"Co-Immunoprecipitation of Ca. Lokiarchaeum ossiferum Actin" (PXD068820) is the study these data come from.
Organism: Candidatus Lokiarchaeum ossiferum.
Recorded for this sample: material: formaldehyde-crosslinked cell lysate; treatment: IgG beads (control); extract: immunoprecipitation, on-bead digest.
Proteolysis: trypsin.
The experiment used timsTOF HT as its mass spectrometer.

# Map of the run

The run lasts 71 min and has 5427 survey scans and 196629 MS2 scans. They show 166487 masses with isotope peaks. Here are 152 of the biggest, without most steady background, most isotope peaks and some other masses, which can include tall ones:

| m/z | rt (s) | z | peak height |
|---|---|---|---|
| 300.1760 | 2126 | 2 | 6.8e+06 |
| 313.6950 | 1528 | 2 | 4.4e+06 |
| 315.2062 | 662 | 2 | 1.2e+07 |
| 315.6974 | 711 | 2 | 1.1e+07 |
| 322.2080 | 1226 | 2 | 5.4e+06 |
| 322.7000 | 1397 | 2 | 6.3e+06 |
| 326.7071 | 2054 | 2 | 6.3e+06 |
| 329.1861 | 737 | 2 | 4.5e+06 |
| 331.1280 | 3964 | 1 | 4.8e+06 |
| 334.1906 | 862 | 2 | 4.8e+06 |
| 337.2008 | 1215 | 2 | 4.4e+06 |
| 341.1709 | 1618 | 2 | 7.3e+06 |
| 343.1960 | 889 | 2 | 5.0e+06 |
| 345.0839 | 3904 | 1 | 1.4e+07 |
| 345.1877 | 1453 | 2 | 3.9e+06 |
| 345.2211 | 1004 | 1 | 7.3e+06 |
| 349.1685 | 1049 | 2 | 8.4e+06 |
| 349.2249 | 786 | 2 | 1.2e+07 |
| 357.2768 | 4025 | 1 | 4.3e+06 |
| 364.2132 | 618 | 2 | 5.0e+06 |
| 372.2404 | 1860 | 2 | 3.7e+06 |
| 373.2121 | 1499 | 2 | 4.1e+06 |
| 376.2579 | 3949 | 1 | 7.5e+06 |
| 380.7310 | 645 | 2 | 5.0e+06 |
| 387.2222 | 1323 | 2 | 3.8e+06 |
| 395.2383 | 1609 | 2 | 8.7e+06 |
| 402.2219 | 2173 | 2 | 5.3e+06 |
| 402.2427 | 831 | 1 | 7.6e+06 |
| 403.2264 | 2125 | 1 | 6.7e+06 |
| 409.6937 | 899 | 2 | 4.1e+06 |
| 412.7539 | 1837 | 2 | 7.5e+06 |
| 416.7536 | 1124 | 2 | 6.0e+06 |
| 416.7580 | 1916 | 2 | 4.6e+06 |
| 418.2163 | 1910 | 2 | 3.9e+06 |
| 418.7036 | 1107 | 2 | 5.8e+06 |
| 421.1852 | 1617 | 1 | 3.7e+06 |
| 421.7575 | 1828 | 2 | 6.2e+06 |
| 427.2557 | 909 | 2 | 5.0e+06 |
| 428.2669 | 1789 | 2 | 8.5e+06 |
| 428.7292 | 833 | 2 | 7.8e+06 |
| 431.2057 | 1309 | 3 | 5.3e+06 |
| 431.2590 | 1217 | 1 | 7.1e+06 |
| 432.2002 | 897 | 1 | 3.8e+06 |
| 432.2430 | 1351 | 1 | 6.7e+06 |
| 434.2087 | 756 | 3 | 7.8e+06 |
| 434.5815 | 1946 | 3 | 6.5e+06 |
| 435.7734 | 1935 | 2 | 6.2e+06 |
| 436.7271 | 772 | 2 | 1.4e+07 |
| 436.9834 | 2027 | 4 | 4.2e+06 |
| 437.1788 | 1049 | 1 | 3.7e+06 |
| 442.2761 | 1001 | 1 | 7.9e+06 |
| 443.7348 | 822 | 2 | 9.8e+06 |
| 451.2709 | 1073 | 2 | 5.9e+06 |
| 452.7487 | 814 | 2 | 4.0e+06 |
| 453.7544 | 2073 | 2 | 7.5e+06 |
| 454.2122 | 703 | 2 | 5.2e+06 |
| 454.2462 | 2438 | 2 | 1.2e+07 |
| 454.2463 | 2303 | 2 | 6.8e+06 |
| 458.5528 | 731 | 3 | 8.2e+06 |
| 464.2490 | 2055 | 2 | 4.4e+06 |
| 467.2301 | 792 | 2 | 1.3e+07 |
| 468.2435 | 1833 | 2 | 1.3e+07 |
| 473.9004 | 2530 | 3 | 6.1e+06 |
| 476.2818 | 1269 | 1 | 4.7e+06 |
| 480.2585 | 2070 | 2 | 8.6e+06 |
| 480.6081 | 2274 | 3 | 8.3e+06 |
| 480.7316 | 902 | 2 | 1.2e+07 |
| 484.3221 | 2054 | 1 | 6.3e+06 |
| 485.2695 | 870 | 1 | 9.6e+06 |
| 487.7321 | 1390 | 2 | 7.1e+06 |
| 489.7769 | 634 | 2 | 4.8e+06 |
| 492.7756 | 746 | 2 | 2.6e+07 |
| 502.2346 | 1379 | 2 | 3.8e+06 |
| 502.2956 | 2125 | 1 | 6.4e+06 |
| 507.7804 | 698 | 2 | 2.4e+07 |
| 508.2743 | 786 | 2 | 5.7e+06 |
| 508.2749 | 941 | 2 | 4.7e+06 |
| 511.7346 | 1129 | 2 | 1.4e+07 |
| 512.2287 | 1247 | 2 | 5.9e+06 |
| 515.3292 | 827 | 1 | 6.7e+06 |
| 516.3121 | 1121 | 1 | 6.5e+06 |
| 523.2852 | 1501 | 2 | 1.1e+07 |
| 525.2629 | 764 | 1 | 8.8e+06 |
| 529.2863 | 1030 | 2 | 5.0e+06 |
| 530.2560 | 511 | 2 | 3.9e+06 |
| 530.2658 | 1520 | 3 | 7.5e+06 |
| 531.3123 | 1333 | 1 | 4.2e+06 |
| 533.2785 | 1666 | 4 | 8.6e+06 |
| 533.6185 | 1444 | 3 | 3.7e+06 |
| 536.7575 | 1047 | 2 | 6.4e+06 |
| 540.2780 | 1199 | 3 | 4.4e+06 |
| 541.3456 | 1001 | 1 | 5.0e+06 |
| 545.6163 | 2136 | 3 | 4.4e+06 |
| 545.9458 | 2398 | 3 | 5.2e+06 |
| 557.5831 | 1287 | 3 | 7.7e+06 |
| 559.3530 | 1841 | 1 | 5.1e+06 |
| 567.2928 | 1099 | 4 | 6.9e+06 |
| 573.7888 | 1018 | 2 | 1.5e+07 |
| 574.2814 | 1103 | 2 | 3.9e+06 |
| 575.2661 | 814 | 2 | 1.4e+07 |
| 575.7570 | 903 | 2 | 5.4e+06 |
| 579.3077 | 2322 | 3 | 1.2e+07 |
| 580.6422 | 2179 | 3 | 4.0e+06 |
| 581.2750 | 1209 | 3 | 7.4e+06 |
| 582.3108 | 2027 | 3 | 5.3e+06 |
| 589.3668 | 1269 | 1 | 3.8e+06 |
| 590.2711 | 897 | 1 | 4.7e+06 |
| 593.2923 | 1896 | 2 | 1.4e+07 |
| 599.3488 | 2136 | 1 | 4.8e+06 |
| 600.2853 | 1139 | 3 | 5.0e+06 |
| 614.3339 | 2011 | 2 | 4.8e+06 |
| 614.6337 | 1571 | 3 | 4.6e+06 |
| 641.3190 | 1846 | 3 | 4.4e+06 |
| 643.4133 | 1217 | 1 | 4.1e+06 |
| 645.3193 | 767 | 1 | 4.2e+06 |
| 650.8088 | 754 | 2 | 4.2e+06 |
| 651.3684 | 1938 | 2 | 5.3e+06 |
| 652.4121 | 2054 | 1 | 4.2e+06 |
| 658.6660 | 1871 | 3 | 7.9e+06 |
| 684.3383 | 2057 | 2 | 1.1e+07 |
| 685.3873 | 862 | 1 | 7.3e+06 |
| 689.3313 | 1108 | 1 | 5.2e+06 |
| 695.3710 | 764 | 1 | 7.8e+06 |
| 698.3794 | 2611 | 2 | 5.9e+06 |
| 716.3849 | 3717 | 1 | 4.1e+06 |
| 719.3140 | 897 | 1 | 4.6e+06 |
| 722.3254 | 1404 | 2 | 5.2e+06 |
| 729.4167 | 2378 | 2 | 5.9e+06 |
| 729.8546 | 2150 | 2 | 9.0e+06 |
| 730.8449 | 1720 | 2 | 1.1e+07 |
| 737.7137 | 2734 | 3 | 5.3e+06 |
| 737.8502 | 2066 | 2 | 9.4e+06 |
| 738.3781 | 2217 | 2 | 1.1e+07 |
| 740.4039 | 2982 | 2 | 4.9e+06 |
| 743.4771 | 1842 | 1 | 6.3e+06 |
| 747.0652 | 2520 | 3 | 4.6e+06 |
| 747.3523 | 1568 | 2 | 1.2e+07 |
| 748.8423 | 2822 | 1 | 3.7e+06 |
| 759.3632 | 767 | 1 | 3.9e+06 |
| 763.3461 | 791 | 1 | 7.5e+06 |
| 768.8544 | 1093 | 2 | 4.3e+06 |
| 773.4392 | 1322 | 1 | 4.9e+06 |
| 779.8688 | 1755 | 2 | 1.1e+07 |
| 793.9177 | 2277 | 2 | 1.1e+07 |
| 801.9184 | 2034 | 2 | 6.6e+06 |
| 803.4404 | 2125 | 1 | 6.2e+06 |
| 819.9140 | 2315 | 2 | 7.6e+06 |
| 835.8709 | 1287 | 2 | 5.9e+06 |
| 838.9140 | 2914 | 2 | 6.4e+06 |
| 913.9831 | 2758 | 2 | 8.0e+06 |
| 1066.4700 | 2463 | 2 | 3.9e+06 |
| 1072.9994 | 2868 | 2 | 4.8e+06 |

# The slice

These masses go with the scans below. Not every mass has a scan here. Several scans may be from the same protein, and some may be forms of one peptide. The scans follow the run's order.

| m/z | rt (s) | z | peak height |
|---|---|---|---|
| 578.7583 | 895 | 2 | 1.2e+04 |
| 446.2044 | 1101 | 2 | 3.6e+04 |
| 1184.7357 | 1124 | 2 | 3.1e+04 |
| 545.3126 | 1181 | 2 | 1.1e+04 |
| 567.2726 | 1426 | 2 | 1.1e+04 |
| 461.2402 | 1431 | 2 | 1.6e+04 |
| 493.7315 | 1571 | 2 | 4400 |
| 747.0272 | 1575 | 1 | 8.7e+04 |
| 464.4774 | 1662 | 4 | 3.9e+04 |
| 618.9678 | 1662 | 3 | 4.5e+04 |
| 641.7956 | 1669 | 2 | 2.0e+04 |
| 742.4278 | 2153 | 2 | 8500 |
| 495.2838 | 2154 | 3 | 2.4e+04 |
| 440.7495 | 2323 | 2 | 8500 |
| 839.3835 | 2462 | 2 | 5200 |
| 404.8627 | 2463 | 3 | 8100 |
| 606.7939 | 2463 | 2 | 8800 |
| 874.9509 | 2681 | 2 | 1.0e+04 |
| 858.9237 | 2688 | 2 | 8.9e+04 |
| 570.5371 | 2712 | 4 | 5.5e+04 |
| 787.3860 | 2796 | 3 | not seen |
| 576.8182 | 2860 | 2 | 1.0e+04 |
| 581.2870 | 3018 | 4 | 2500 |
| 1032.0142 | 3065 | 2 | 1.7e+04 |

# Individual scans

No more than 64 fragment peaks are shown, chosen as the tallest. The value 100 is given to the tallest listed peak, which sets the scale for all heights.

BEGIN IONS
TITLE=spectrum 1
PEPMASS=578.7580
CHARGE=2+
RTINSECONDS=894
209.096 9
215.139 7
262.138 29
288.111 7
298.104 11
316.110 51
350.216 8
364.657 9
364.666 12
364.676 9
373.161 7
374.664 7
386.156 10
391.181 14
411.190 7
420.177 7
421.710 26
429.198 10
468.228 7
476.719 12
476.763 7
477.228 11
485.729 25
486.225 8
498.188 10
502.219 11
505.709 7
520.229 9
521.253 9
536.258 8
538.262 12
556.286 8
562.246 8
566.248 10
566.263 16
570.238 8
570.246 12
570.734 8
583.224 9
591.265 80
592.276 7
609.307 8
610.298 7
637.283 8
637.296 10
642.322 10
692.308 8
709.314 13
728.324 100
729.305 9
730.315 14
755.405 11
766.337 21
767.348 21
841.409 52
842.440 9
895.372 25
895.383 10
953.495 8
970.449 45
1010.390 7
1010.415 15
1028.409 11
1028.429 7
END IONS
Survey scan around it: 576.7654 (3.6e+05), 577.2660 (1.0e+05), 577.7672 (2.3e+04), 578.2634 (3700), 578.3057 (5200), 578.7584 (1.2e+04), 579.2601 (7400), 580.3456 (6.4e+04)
Best candidate: no peptide assigned

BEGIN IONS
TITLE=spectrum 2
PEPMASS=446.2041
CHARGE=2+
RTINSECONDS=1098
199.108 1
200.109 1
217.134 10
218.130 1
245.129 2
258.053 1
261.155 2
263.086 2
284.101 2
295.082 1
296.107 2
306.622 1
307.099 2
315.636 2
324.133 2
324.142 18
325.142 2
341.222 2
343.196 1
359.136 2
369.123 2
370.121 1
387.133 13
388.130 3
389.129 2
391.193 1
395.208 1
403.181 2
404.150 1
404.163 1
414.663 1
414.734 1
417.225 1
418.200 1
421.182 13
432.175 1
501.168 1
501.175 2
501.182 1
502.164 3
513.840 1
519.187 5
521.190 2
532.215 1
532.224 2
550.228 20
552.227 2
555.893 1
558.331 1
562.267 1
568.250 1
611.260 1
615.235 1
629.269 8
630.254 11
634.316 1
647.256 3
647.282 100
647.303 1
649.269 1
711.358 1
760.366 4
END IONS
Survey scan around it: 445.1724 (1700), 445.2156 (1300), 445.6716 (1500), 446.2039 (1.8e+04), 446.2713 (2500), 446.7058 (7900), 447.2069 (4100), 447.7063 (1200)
Best candidate: MLPEC[+57.0215]NK
Est. probability: 99%
Labelled peaks: {"a2": 217.134, "b2": 245.129, "y2": 261.155, "y5-NH3++": 315.636, "y5++": 324.142, "int(PEC[+57.0215]-H2O)": 369.123, "int(PEC[+57.0215])": 387.133, "y3-NH3": 404.163, "y3": 421.182, "int(PEC[+57.0215]N)": 501.175, "y4-H2O": 532.215, "y4": 550.228, "y5-H2O": 629.269, "y5-NH3": 630.254, "y5": 647.282, "y6": 760.366}

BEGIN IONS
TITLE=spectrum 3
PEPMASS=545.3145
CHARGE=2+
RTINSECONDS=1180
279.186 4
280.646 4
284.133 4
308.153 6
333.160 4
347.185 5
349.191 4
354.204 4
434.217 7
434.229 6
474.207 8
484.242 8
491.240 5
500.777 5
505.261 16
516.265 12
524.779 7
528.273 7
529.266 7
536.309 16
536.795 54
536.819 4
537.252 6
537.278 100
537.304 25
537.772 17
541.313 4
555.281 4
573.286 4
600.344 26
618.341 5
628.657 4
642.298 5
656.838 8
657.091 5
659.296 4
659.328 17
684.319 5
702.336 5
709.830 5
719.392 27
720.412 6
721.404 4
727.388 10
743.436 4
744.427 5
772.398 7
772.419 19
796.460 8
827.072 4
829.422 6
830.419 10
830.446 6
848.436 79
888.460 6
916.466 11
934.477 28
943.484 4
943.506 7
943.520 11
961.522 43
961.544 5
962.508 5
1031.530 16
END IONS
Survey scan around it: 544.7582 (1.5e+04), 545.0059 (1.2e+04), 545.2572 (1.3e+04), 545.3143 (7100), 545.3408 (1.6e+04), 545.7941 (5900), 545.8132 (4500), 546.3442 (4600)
Best candidate: KIETIASAEK
Est. probability: 99%
Labelled peaks: {"b3-NH3": 354.204, "y4": 434.229, "y5": 505.261, "parent-H2O++": 536.309, "parent-NH3++": 536.795, "y6-H2O": 600.344, "y6": 618.341, "y7": 719.392, "b7": 743.436, "b8-H2O": 796.460, "y8-H2O": 830.419, "y8": 848.436, "b9": 943.506, "y9": 961.522}

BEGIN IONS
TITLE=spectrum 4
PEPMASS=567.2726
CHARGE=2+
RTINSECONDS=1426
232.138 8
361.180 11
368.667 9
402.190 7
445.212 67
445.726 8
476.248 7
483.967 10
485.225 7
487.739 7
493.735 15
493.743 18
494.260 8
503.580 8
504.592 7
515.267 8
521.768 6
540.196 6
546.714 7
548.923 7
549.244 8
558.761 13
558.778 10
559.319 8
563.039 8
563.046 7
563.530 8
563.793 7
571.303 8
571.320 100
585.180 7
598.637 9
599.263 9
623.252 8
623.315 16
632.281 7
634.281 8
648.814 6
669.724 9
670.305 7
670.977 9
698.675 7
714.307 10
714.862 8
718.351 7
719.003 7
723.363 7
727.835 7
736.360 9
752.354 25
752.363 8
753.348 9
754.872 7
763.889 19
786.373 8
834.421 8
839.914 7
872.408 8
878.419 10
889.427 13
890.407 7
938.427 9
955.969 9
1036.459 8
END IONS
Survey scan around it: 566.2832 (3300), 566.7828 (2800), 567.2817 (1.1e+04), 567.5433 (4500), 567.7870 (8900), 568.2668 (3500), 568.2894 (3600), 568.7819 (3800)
Best candidate: FPHEFSGGQK
Est. probability: 99%
Labelled peaks: {"y8++": 445.212, "y5": 476.248, "y9-NH3++": 485.225, "y9++": 493.735, "parent-NH3++": 558.761, "y6": 623.315, "y7": 752.354, "y8": 889.427}

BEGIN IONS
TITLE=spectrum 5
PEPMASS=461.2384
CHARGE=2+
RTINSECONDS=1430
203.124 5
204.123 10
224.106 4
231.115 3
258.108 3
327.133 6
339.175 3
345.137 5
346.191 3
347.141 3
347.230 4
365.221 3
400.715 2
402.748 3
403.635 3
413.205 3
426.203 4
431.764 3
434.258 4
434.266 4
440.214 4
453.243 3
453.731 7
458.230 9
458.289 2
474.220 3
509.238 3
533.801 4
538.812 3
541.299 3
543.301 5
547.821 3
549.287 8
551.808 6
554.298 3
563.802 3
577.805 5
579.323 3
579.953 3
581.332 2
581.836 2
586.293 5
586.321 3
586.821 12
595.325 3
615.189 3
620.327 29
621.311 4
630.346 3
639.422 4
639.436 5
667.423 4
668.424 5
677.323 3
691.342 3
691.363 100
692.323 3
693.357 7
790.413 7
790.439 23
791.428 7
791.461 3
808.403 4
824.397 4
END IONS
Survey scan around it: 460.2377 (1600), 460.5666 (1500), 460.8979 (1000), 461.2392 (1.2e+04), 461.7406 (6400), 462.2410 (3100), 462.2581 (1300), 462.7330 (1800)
Best candidate: MVAADSLSK
Est. probability: 99%
Labelled peaks: {"a2": 203.124, "b2": 231.115, "int(AAD)": 258.108, "y7++": 346.191, "y3": 347.230, "y4": 434.258, "y5": 549.287, "y6": 620.327, "y7": 691.363, "y8": 790.439}

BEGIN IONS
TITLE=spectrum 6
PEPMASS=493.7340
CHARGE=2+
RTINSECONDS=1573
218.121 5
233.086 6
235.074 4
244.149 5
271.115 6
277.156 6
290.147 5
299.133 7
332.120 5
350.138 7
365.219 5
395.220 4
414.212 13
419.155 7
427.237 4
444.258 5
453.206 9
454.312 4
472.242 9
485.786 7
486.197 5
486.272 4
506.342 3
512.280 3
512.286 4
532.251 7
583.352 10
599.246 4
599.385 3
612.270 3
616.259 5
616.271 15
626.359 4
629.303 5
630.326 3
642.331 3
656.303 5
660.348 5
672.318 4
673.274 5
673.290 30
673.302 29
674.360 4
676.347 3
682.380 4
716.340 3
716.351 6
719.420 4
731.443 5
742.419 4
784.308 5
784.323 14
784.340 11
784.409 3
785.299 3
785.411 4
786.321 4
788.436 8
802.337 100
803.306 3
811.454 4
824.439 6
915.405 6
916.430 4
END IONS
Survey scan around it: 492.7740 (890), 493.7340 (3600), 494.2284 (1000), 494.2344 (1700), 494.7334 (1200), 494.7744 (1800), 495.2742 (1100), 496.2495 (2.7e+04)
Best candidate: ALEGYYDR
Est. probability: 99%
Labelled peaks: {"y2": 290.147, "y3": 453.206, "y4-NH3": 599.246, "y4": 616.271, "y5": 673.290, "y6-H2O": 784.323, "y6-NH3": 785.299, "y6": 802.337, "y7": 915.405}

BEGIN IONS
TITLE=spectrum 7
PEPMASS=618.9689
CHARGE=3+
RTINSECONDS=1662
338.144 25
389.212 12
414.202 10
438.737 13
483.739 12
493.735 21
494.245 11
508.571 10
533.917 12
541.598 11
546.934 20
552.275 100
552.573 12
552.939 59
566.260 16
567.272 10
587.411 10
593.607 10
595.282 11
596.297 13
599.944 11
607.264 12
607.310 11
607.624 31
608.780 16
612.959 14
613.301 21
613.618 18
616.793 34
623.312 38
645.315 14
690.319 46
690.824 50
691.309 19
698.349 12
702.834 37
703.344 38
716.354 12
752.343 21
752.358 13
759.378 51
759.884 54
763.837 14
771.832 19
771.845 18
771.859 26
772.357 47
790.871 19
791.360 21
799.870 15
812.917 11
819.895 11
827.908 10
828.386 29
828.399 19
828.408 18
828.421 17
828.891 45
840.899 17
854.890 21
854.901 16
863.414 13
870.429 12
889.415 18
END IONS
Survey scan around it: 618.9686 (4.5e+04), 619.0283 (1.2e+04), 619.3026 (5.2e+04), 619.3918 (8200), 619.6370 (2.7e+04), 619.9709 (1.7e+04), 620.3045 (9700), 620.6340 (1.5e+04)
Relative to scan 4, the neutral mass is about 721.35 Da heavier. Shared peaks include scan 4's y6, y7, y8 and y9++.
Best candidate: AEHLDRFPHEFSGGQK
Est. probability: 99%
Labelled peaks: {"b3": 338.144, "y4": 389.212, "b8++": 483.739, "y9++": 493.735, "b9++": 552.275, "b5": 566.260, "y10++": 567.272, "y15+++": 595.282, "parent-H2O+++": 612.959, "parent-NH3+++": 613.301, "b10++": 616.793, "y6": 623.312, "y11++": 645.315, "b11++": 690.319, "b11++ isotope": 690.824, "y12++": 702.834, "y7": 752.358, "y13++": 759.378, "y13++ isotope": 759.884, "b14++": 790.871, "y14++": 827.908, "y14++ isotope": 828.408, "b15++": 854.890, "y8": 889.415}

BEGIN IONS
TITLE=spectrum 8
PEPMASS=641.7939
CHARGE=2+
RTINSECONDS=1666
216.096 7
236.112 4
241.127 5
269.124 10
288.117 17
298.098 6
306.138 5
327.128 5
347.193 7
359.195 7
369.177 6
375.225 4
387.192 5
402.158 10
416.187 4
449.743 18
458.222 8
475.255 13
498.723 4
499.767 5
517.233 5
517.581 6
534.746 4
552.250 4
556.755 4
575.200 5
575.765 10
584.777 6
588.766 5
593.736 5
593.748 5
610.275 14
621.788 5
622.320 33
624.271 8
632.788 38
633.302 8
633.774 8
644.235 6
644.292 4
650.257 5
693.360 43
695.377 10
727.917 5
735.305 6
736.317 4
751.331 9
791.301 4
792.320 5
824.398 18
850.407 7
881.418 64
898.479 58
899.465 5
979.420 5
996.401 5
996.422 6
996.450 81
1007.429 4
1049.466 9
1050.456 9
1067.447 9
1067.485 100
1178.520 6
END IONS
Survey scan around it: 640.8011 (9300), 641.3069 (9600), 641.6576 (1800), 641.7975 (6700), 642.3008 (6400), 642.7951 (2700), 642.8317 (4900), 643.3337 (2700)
Best candidate: NTADGMAFQAEK
Est. probability: 99%
Labelled peaks: {"b2": 216.096, "b3-H2O": 269.124, "y3": 347.193, "b4": 402.158, "y4-NH3": 458.222, "y4": 475.255, "y9++": 498.723, "y11-H2O++": 575.765, "y11++": 584.777, "y5": 622.320, "parent-H2O++": 632.788, "b7-NH3": 644.235, "y6": 693.360, "b8-NH3": 791.301, "y7": 824.398, "y8": 881.418, "y9-NH3": 979.420, "y9": 996.450, "b10": 1007.429, "y10-H2O": 1049.466, "y10-NH3": 1050.456, "y10": 1067.485}

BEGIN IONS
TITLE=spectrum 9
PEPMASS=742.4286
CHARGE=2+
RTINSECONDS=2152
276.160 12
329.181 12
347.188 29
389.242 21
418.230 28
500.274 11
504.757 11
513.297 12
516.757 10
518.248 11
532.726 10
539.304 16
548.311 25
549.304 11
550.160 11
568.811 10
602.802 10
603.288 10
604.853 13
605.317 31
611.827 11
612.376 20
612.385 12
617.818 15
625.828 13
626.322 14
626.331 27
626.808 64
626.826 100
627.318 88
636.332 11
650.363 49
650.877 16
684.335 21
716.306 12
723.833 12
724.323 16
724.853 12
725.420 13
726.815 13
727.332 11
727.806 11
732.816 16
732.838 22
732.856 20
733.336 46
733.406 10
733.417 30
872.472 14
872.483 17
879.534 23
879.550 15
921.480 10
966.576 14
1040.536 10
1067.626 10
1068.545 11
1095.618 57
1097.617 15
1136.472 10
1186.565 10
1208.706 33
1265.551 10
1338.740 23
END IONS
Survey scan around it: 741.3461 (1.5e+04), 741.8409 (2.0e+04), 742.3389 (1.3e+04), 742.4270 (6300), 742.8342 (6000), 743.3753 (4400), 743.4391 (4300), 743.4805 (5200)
Best candidate: ALLSARPAVSEIEK
Est. probability: 90%
Labelled peaks: {"y2": 276.160, "y3": 389.242, "y4-H2O": 500.274, "b11-H2O++": 539.304, "b11++": 548.311, "b12++": 604.853, "y5": 605.317, "b6": 612.385, "y12++": 650.363, "parent-H2O++": 733.417, "y8": 872.472, "b9": 879.534, "b10": 966.576, "a11": 1067.626, "b11": 1095.618, "b12": 1208.706}

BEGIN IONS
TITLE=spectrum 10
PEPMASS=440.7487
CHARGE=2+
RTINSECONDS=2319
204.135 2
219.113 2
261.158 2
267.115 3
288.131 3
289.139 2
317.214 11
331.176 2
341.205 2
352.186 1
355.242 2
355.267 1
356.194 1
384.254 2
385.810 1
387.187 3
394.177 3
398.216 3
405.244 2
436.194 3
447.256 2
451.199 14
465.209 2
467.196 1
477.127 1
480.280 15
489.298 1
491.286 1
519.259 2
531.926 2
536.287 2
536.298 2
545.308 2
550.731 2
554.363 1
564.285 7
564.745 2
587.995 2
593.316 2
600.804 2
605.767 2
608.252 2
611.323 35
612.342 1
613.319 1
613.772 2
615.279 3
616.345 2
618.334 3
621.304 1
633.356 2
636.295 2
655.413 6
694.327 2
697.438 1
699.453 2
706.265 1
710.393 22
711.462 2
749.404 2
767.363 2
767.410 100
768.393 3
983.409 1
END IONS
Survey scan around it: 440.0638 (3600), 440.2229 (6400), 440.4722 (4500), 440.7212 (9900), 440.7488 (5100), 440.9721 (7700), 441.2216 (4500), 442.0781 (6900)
Best candidate: IGVMYLGK
Est. probability: 99%
Labelled peaks: {"y2": 204.135, "y3": 317.214, "int(VMY)": 394.177, "int(GVMY)": 451.199, "y4": 480.280, "a5": 536.287, "b5": 564.285, "y5": 611.323, "y6": 710.393, "y7": 767.410}

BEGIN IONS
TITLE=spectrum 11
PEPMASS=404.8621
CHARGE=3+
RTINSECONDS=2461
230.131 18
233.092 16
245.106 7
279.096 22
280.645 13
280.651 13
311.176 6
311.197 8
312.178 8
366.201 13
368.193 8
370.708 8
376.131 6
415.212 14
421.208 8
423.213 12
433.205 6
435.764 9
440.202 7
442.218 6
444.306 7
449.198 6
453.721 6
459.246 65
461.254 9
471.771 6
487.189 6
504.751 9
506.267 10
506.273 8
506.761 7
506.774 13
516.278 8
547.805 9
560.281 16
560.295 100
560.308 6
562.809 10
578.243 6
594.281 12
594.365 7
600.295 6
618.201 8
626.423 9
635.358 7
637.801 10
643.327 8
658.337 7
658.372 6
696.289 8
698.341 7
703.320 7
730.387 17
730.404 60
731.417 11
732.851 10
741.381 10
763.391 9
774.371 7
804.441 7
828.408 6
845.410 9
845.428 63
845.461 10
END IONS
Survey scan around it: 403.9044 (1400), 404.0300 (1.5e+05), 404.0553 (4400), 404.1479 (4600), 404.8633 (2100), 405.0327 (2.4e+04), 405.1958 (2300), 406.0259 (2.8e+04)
Best candidate: GFYDGLTFHR
Est. probability: 99%
Labelled peaks: {"y3++": 230.131, "int(YD)": 279.096, "y4++": 280.651, "y2": 312.178, "y7++": 423.213, "y3-NH3": 442.218, "y3": 459.246, "y8++": 504.751, "y4": 560.295, "y6": 730.404, "y7-NH3": 828.408, "y7": 845.428}

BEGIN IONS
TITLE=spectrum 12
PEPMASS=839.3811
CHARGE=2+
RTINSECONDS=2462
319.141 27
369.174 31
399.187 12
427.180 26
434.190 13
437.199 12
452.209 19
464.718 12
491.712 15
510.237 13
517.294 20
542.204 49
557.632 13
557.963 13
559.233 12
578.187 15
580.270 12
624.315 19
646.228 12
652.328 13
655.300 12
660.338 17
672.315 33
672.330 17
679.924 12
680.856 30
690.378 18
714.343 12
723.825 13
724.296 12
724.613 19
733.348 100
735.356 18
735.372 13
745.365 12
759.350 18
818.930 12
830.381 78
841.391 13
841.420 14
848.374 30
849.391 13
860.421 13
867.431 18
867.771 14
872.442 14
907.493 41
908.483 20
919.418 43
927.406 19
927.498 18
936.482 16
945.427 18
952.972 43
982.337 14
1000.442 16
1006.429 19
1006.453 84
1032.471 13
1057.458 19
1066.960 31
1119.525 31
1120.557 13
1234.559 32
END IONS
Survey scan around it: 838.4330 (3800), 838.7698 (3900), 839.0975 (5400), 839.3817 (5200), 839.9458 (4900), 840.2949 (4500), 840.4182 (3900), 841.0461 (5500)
Best candidate: QTDVDLSADPQAMMR
Est. probability: 99%
Labelled peaks: {"b4-NH3": 427.180, "y3": 437.199, "b5-NH3": 542.204, "b5": 559.233, "b6-NH3": 655.300, "b6": 672.315, "y6": 733.348, "b7": 759.350, "b8": 830.381, "y7": 848.374, "y8": 919.418, "b9-H2O": 927.406, "b9": 945.427, "y9": 1006.453, "y10": 1119.525, "y11": 1234.559}

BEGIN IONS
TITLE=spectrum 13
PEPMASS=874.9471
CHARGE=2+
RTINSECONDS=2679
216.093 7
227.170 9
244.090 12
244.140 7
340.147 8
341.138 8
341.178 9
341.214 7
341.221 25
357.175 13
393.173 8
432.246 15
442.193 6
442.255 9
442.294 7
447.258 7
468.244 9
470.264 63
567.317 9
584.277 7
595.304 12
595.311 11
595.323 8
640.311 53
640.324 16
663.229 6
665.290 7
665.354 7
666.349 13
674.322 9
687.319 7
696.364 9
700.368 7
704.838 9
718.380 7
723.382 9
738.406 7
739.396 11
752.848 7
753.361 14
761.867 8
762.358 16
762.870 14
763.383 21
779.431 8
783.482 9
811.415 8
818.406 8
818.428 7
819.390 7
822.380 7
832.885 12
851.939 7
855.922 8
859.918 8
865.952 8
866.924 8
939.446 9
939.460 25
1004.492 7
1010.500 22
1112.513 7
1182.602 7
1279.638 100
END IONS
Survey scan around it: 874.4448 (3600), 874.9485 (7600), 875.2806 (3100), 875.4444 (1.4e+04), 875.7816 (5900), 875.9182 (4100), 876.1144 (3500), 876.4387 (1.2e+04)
Best candidate: IINEPTAAC[+57.0215]LAYGIDK
Est. probability: 99%
Labelled peaks: {"b3": 341.221, "y4": 432.246, "int(NEPT)": 442.193, "b4": 470.264, "b5": 567.317, "y5": 595.311, "y12++": 640.324, "y6": 666.349, "y13++": 704.838, "b7": 739.396, "y14-NH3++": 753.361, "y14++": 761.867, "y7": 779.431, "y15++": 818.406, "parent-H2O++": 865.952, "y8": 939.460, "y9": 1010.500, "y11": 1182.602, "y12": 1279.638}

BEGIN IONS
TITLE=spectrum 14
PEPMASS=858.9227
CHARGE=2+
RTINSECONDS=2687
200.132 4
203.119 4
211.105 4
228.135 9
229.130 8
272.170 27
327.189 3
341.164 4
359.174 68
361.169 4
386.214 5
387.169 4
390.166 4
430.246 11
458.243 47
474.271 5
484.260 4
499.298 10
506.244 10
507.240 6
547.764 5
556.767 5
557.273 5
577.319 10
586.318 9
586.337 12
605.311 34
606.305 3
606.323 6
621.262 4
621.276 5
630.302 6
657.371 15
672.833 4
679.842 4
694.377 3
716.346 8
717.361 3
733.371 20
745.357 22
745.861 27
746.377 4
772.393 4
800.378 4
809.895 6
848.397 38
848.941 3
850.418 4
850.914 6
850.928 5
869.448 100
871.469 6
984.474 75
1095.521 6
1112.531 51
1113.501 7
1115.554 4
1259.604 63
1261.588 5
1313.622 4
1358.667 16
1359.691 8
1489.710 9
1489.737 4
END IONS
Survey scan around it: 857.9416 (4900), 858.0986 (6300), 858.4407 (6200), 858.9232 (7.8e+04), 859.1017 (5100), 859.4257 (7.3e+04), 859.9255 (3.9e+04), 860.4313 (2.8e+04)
Best candidate: VQMVFQDPDASLNPR
Est. probability: 99%
Labelled peaks: {"b2-NH3": 211.105, "b2": 228.135, "y2": 272.170, "b3-H2O": 341.164, "b3": 359.174, "y3": 386.214, "a4": 430.246, "b4": 458.243, "y4": 499.298, "int(QMVF)": 506.244, "y10-H2O++": 547.764, "y10++": 556.767, "y10++ isotope": 557.273, "a5": 577.319, "y5": 586.337, "b5": 605.311, "y11++": 630.302, "y6": 657.371, "y12++": 679.842, "b6-NH3": 716.346, "b6": 733.371, "y13++": 745.357, "y13++ isotope": 745.861, "y7": 772.393, "y14-H2O++": 800.378, "b7": 848.397, "parent-NH3++": 850.418, "parent-NH3++ isotope": 850.914, "y8": 869.448, "y9": 984.474, "y10": 1112.531, "b10-H2O": 1113.501, "y11": 1259.604, "b12-H2O": 1313.622, "y12": 1358.667, "y13": 1489.710}

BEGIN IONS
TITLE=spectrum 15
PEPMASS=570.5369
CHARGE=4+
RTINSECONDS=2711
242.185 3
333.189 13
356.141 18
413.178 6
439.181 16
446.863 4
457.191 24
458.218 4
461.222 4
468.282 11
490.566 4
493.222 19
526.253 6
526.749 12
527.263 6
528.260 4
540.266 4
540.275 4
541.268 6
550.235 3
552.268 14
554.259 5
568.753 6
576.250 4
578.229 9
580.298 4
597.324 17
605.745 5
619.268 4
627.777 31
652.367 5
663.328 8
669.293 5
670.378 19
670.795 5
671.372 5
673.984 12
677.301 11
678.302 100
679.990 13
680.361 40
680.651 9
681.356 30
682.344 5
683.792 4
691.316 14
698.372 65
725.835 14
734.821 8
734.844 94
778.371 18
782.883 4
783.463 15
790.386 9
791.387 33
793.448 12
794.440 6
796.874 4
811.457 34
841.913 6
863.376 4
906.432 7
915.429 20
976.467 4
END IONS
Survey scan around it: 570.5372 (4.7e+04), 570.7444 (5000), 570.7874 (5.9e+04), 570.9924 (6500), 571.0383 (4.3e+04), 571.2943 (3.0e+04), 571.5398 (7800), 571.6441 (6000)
Best candidate: KIPEETILTDSHHVWC[+57.0215]WK
Est. probability: 99%
Labelled peaks: {"b2": 242.185, "y2": 333.189, "int(PEET)": 457.191, "y6++": 458.218, "b4": 468.282, "y3": 493.222, "y7++": 526.749, "b5-NH3": 580.298, "b5": 597.324, "y9-NH3++": 619.268, "y9++": 627.777, "y10-H2O++": 669.293, "a6": 670.378, "y10++": 678.302, "y16+++": 679.990, "b6-H2O": 680.361, "b6": 698.372, "y11-H2O++": 725.835, "y11++": 734.844, "y5": 778.371, "a7": 783.463, "y12++": 791.387, "b7-H2O": 793.448, "b7": 811.457, "y13++": 841.913, "y14++": 906.432, "y6": 915.429}

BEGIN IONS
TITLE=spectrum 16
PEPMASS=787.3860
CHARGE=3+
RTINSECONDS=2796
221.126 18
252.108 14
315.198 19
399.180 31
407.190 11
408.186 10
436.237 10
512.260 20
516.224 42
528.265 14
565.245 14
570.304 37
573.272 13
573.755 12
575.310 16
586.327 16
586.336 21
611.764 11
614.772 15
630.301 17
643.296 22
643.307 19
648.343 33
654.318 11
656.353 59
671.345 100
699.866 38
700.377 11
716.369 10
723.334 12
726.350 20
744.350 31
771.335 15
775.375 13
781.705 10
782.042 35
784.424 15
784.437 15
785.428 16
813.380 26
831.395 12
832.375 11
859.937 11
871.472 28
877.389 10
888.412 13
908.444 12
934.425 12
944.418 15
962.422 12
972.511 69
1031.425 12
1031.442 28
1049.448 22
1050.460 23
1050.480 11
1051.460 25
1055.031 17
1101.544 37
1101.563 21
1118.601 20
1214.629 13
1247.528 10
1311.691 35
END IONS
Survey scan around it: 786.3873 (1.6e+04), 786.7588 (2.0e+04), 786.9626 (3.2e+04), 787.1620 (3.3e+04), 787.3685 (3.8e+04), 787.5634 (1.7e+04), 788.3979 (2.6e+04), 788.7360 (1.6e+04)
Best candidate: NHFLMTSMSPLETSLTSAHQK
Est. probability: 99%
Labelled peaks: {"b2": 252.108, "b3": 399.180, "b7-H2O++": 407.190, "y8++": 436.237, "b4": 512.260, "b9-H2O++": 516.224, "int(PLETS)": 528.265, "b10-NH3++": 565.245, "y5": 570.304, "b10++": 573.755, "b11++": 630.301, "b5": 643.307, "y6-NH3": 654.318, "y12++": 656.353, "y6": 671.345, "y13++": 699.866, "b6-H2O": 726.350, "b6": 744.350, "parent-NH3+++": 781.705, "y7": 784.437, "b7-H2O": 813.380, "b7": 831.395, "y8": 871.472, "a8": 934.425, "b8-H2O": 944.418, "b8": 962.422, "y9": 972.511, "b9-H2O": 1031.442, "b9": 1049.448, "b9 isotope": 1050.460, "b9 2nd isotope": 1051.460, "y19++": 1055.031, "y10": 1101.544, "y11": 1214.629, "y12": 1311.691}

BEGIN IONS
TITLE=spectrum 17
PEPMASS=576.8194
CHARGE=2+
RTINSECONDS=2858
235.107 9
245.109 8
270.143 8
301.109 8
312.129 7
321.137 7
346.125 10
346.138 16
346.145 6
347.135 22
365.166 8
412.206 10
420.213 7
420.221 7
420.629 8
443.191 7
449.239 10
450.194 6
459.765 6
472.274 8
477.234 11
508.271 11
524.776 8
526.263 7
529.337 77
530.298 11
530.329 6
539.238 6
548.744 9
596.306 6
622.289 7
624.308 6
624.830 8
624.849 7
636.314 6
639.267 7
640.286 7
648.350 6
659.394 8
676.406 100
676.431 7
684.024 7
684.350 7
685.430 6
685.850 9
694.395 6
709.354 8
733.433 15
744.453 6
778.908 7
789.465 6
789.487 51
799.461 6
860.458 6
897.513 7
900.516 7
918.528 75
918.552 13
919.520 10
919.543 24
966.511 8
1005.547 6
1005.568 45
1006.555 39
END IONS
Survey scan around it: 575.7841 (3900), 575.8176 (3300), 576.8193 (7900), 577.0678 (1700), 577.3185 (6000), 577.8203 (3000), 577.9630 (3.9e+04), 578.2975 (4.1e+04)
Best candidate: FSEIFPTAIK
Est. probability: 99%
Labelled peaks: {"b2": 235.107, "int(PTA)": 270.143, "b3-H2O": 346.138, "a4": 449.239, "y8++": 459.765, "b4": 477.234, "y5": 529.337, "a5": 596.306, "b5": 624.308, "y6": 676.406, "y7": 789.487, "y8-H2O": 900.516, "y8": 918.528, "y9": 1005.568}

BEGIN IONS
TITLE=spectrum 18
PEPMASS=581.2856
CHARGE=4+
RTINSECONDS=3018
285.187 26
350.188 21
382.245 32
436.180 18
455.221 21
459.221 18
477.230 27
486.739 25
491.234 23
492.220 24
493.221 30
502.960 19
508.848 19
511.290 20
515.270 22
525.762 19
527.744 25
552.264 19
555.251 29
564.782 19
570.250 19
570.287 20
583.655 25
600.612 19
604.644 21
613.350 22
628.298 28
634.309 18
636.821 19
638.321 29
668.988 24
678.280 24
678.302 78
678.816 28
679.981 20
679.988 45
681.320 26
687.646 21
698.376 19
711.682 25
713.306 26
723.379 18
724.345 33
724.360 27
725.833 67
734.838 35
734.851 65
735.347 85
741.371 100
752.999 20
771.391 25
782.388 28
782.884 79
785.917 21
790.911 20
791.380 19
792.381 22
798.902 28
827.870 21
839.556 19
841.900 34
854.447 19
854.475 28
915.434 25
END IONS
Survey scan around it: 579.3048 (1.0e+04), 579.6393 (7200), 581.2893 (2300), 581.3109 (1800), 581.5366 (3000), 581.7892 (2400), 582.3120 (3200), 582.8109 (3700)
Compared with scan 15, this peptide measures about 42.99 Da heavier. Shared peaks include scan 15's y3, y6, y10++, y11++, y12++, y13++ and y16+++. Shifted by that mass: that scan's b2 to 285.187, b6 to 741.371.
Best candidate: [+43.0058]-KIPEETILTDSHHVWC[+57.0215]WK
Est. probability: 75%
Labelled peaks: {"b2": 285.187, "b3": 382.245, "y3": 493.221, "b4": 511.290, "y10++": 678.302, "y16+++": 679.988, "b6-H2O": 723.379, "b6-NH3": 724.345, "y11-H2O++": 725.833, "y11++": 734.838, "b6": 741.371, "y12-H2O++": 782.388, "y12-NH3++": 782.884, "y12++": 791.380, "y13++": 841.900, "b7": 854.475, "y6": 915.434}

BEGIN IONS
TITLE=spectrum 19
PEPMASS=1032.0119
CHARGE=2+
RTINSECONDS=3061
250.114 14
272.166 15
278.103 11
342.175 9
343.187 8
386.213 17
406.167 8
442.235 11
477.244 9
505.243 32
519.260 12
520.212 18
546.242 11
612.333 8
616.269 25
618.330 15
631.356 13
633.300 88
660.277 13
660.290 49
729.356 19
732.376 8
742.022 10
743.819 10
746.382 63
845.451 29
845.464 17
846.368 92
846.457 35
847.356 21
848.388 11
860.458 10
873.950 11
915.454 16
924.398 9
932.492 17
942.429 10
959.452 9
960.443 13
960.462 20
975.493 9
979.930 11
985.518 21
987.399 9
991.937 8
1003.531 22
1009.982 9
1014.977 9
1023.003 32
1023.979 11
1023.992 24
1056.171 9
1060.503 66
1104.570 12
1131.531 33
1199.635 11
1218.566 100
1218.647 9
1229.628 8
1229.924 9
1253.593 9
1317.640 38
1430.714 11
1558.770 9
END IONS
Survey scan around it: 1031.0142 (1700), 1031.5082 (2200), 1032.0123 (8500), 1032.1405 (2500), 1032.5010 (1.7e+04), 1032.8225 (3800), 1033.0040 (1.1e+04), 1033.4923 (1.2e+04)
Best candidate: no peptide assigned

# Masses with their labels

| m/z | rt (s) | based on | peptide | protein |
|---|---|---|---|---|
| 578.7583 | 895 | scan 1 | unlabelled | - |
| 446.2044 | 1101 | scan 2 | MLPEC[+57.0215]NK | Glucose import ATP-binding protein GlcV (A0ABY6HNI6) |
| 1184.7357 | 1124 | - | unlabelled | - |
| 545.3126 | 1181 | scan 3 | KIETIASAEK | Chromosome partition protein Smc (A0ABY6HUL0) |
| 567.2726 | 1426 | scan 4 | FPHEFSGGQK | Glucose import ATP-binding protein GlcV (A0ABY6HNI6) |
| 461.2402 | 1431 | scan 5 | MVAADSLSK | Chromosome partition protein Smc (A0ABY6HUL0) |
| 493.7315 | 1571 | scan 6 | ALEGYYDR | Chromosome partition protein Smc (A0ABY6HUL0) |
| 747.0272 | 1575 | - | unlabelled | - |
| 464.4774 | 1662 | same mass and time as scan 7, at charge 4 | AEHLDRFPHEFSGGQK | Glucose import ATP-binding protein GlcV (A0ABY6HNI6) |
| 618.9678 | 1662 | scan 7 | AEHLDRFPHEFSGGQK | Glucose import ATP-binding protein GlcV (A0ABY6HNI6) |
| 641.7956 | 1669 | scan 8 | NTADGMAFQAEK | dnaK |
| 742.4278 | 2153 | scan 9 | ALLSARPAVSEIEK | Glucose import ATP-binding protein GlcV (A0ABY6HNI6) |
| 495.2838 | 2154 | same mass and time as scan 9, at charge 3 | ALLSARPAVSEIEK | Glucose import ATP-binding protein GlcV (A0ABY6HNI6) |
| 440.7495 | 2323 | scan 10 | IGVMYLGK | Glucose import ATP-binding protein GlcV (A0ABY6HNI6) |
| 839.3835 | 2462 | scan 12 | QTDVDLSADPQAMMR | dnaK |
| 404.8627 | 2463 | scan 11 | GFYDGLTFHR | peptidylprolyl isomerase (A0ABY6HTA6) |
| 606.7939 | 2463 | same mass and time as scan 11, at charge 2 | GFYDGLTFHR | peptidylprolyl isomerase (A0ABY6HTA6) |
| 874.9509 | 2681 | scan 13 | IINEPTAAC[+57.0215]LAYGIDK | dnaK |
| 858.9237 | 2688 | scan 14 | VQMVFQDPDASLNPR | Glucose import ATP-binding protein GlcV (A0ABY6HNI6) |
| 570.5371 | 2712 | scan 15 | KIPEETILTDSHHVWC[+57.0215]WK | Glucose import ATP-binding protein GlcV (A0ABY6HNI6) |
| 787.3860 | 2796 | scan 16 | NHFLMTSMSPLETSLTSAHQK | Tubulin-like protein CetZ (A0ABY6HX27) |
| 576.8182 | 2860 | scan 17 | FSEIFPTAIK | Tubulin-like protein CetZ (A0ABY6HX27) |
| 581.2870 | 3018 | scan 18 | [+43.0058]-KIPEETILTDSHHVWC[+57.0215]WK (uncertain) | Glucose import ATP-binding protein GlcV (A0ABY6HNI6), if the peptide is right |
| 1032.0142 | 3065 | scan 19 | unlabelled | - |

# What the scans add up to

- Scans 2, 4, 7, 9, 10, 14 and 15: 7 peptides of Glucose import ATP-binding protein GlcV (NEF87_000727, A0ABY6HNI6). These scans cover residues 108-122, 160-175, 240-247, 268-281 and 311-335 of its 340 residues. Scan 18 may belong here too.
- Scans 3, 5 and 6: 3 peptides of Chromosome partition protein Smc (NEF87_002546, A0ABY6HUL0). These scans cover residues 29-38, 97-104 and 150-158 of its 206 residues.
- Scans 8, 12 and 13: 3 peptides of Chaperone protein DnaK (dnaK, A0ABY6HR90). These scans cover residues 156-171, 232-246 and 523-534 of its 658 residues.
- Scans 16 and 17: 2 peptides of Tubulin-like protein CetZ (NEF87_004370, A0ABY6HX27). These scans cover residues 261-281 and 337-346 of its 423 residues.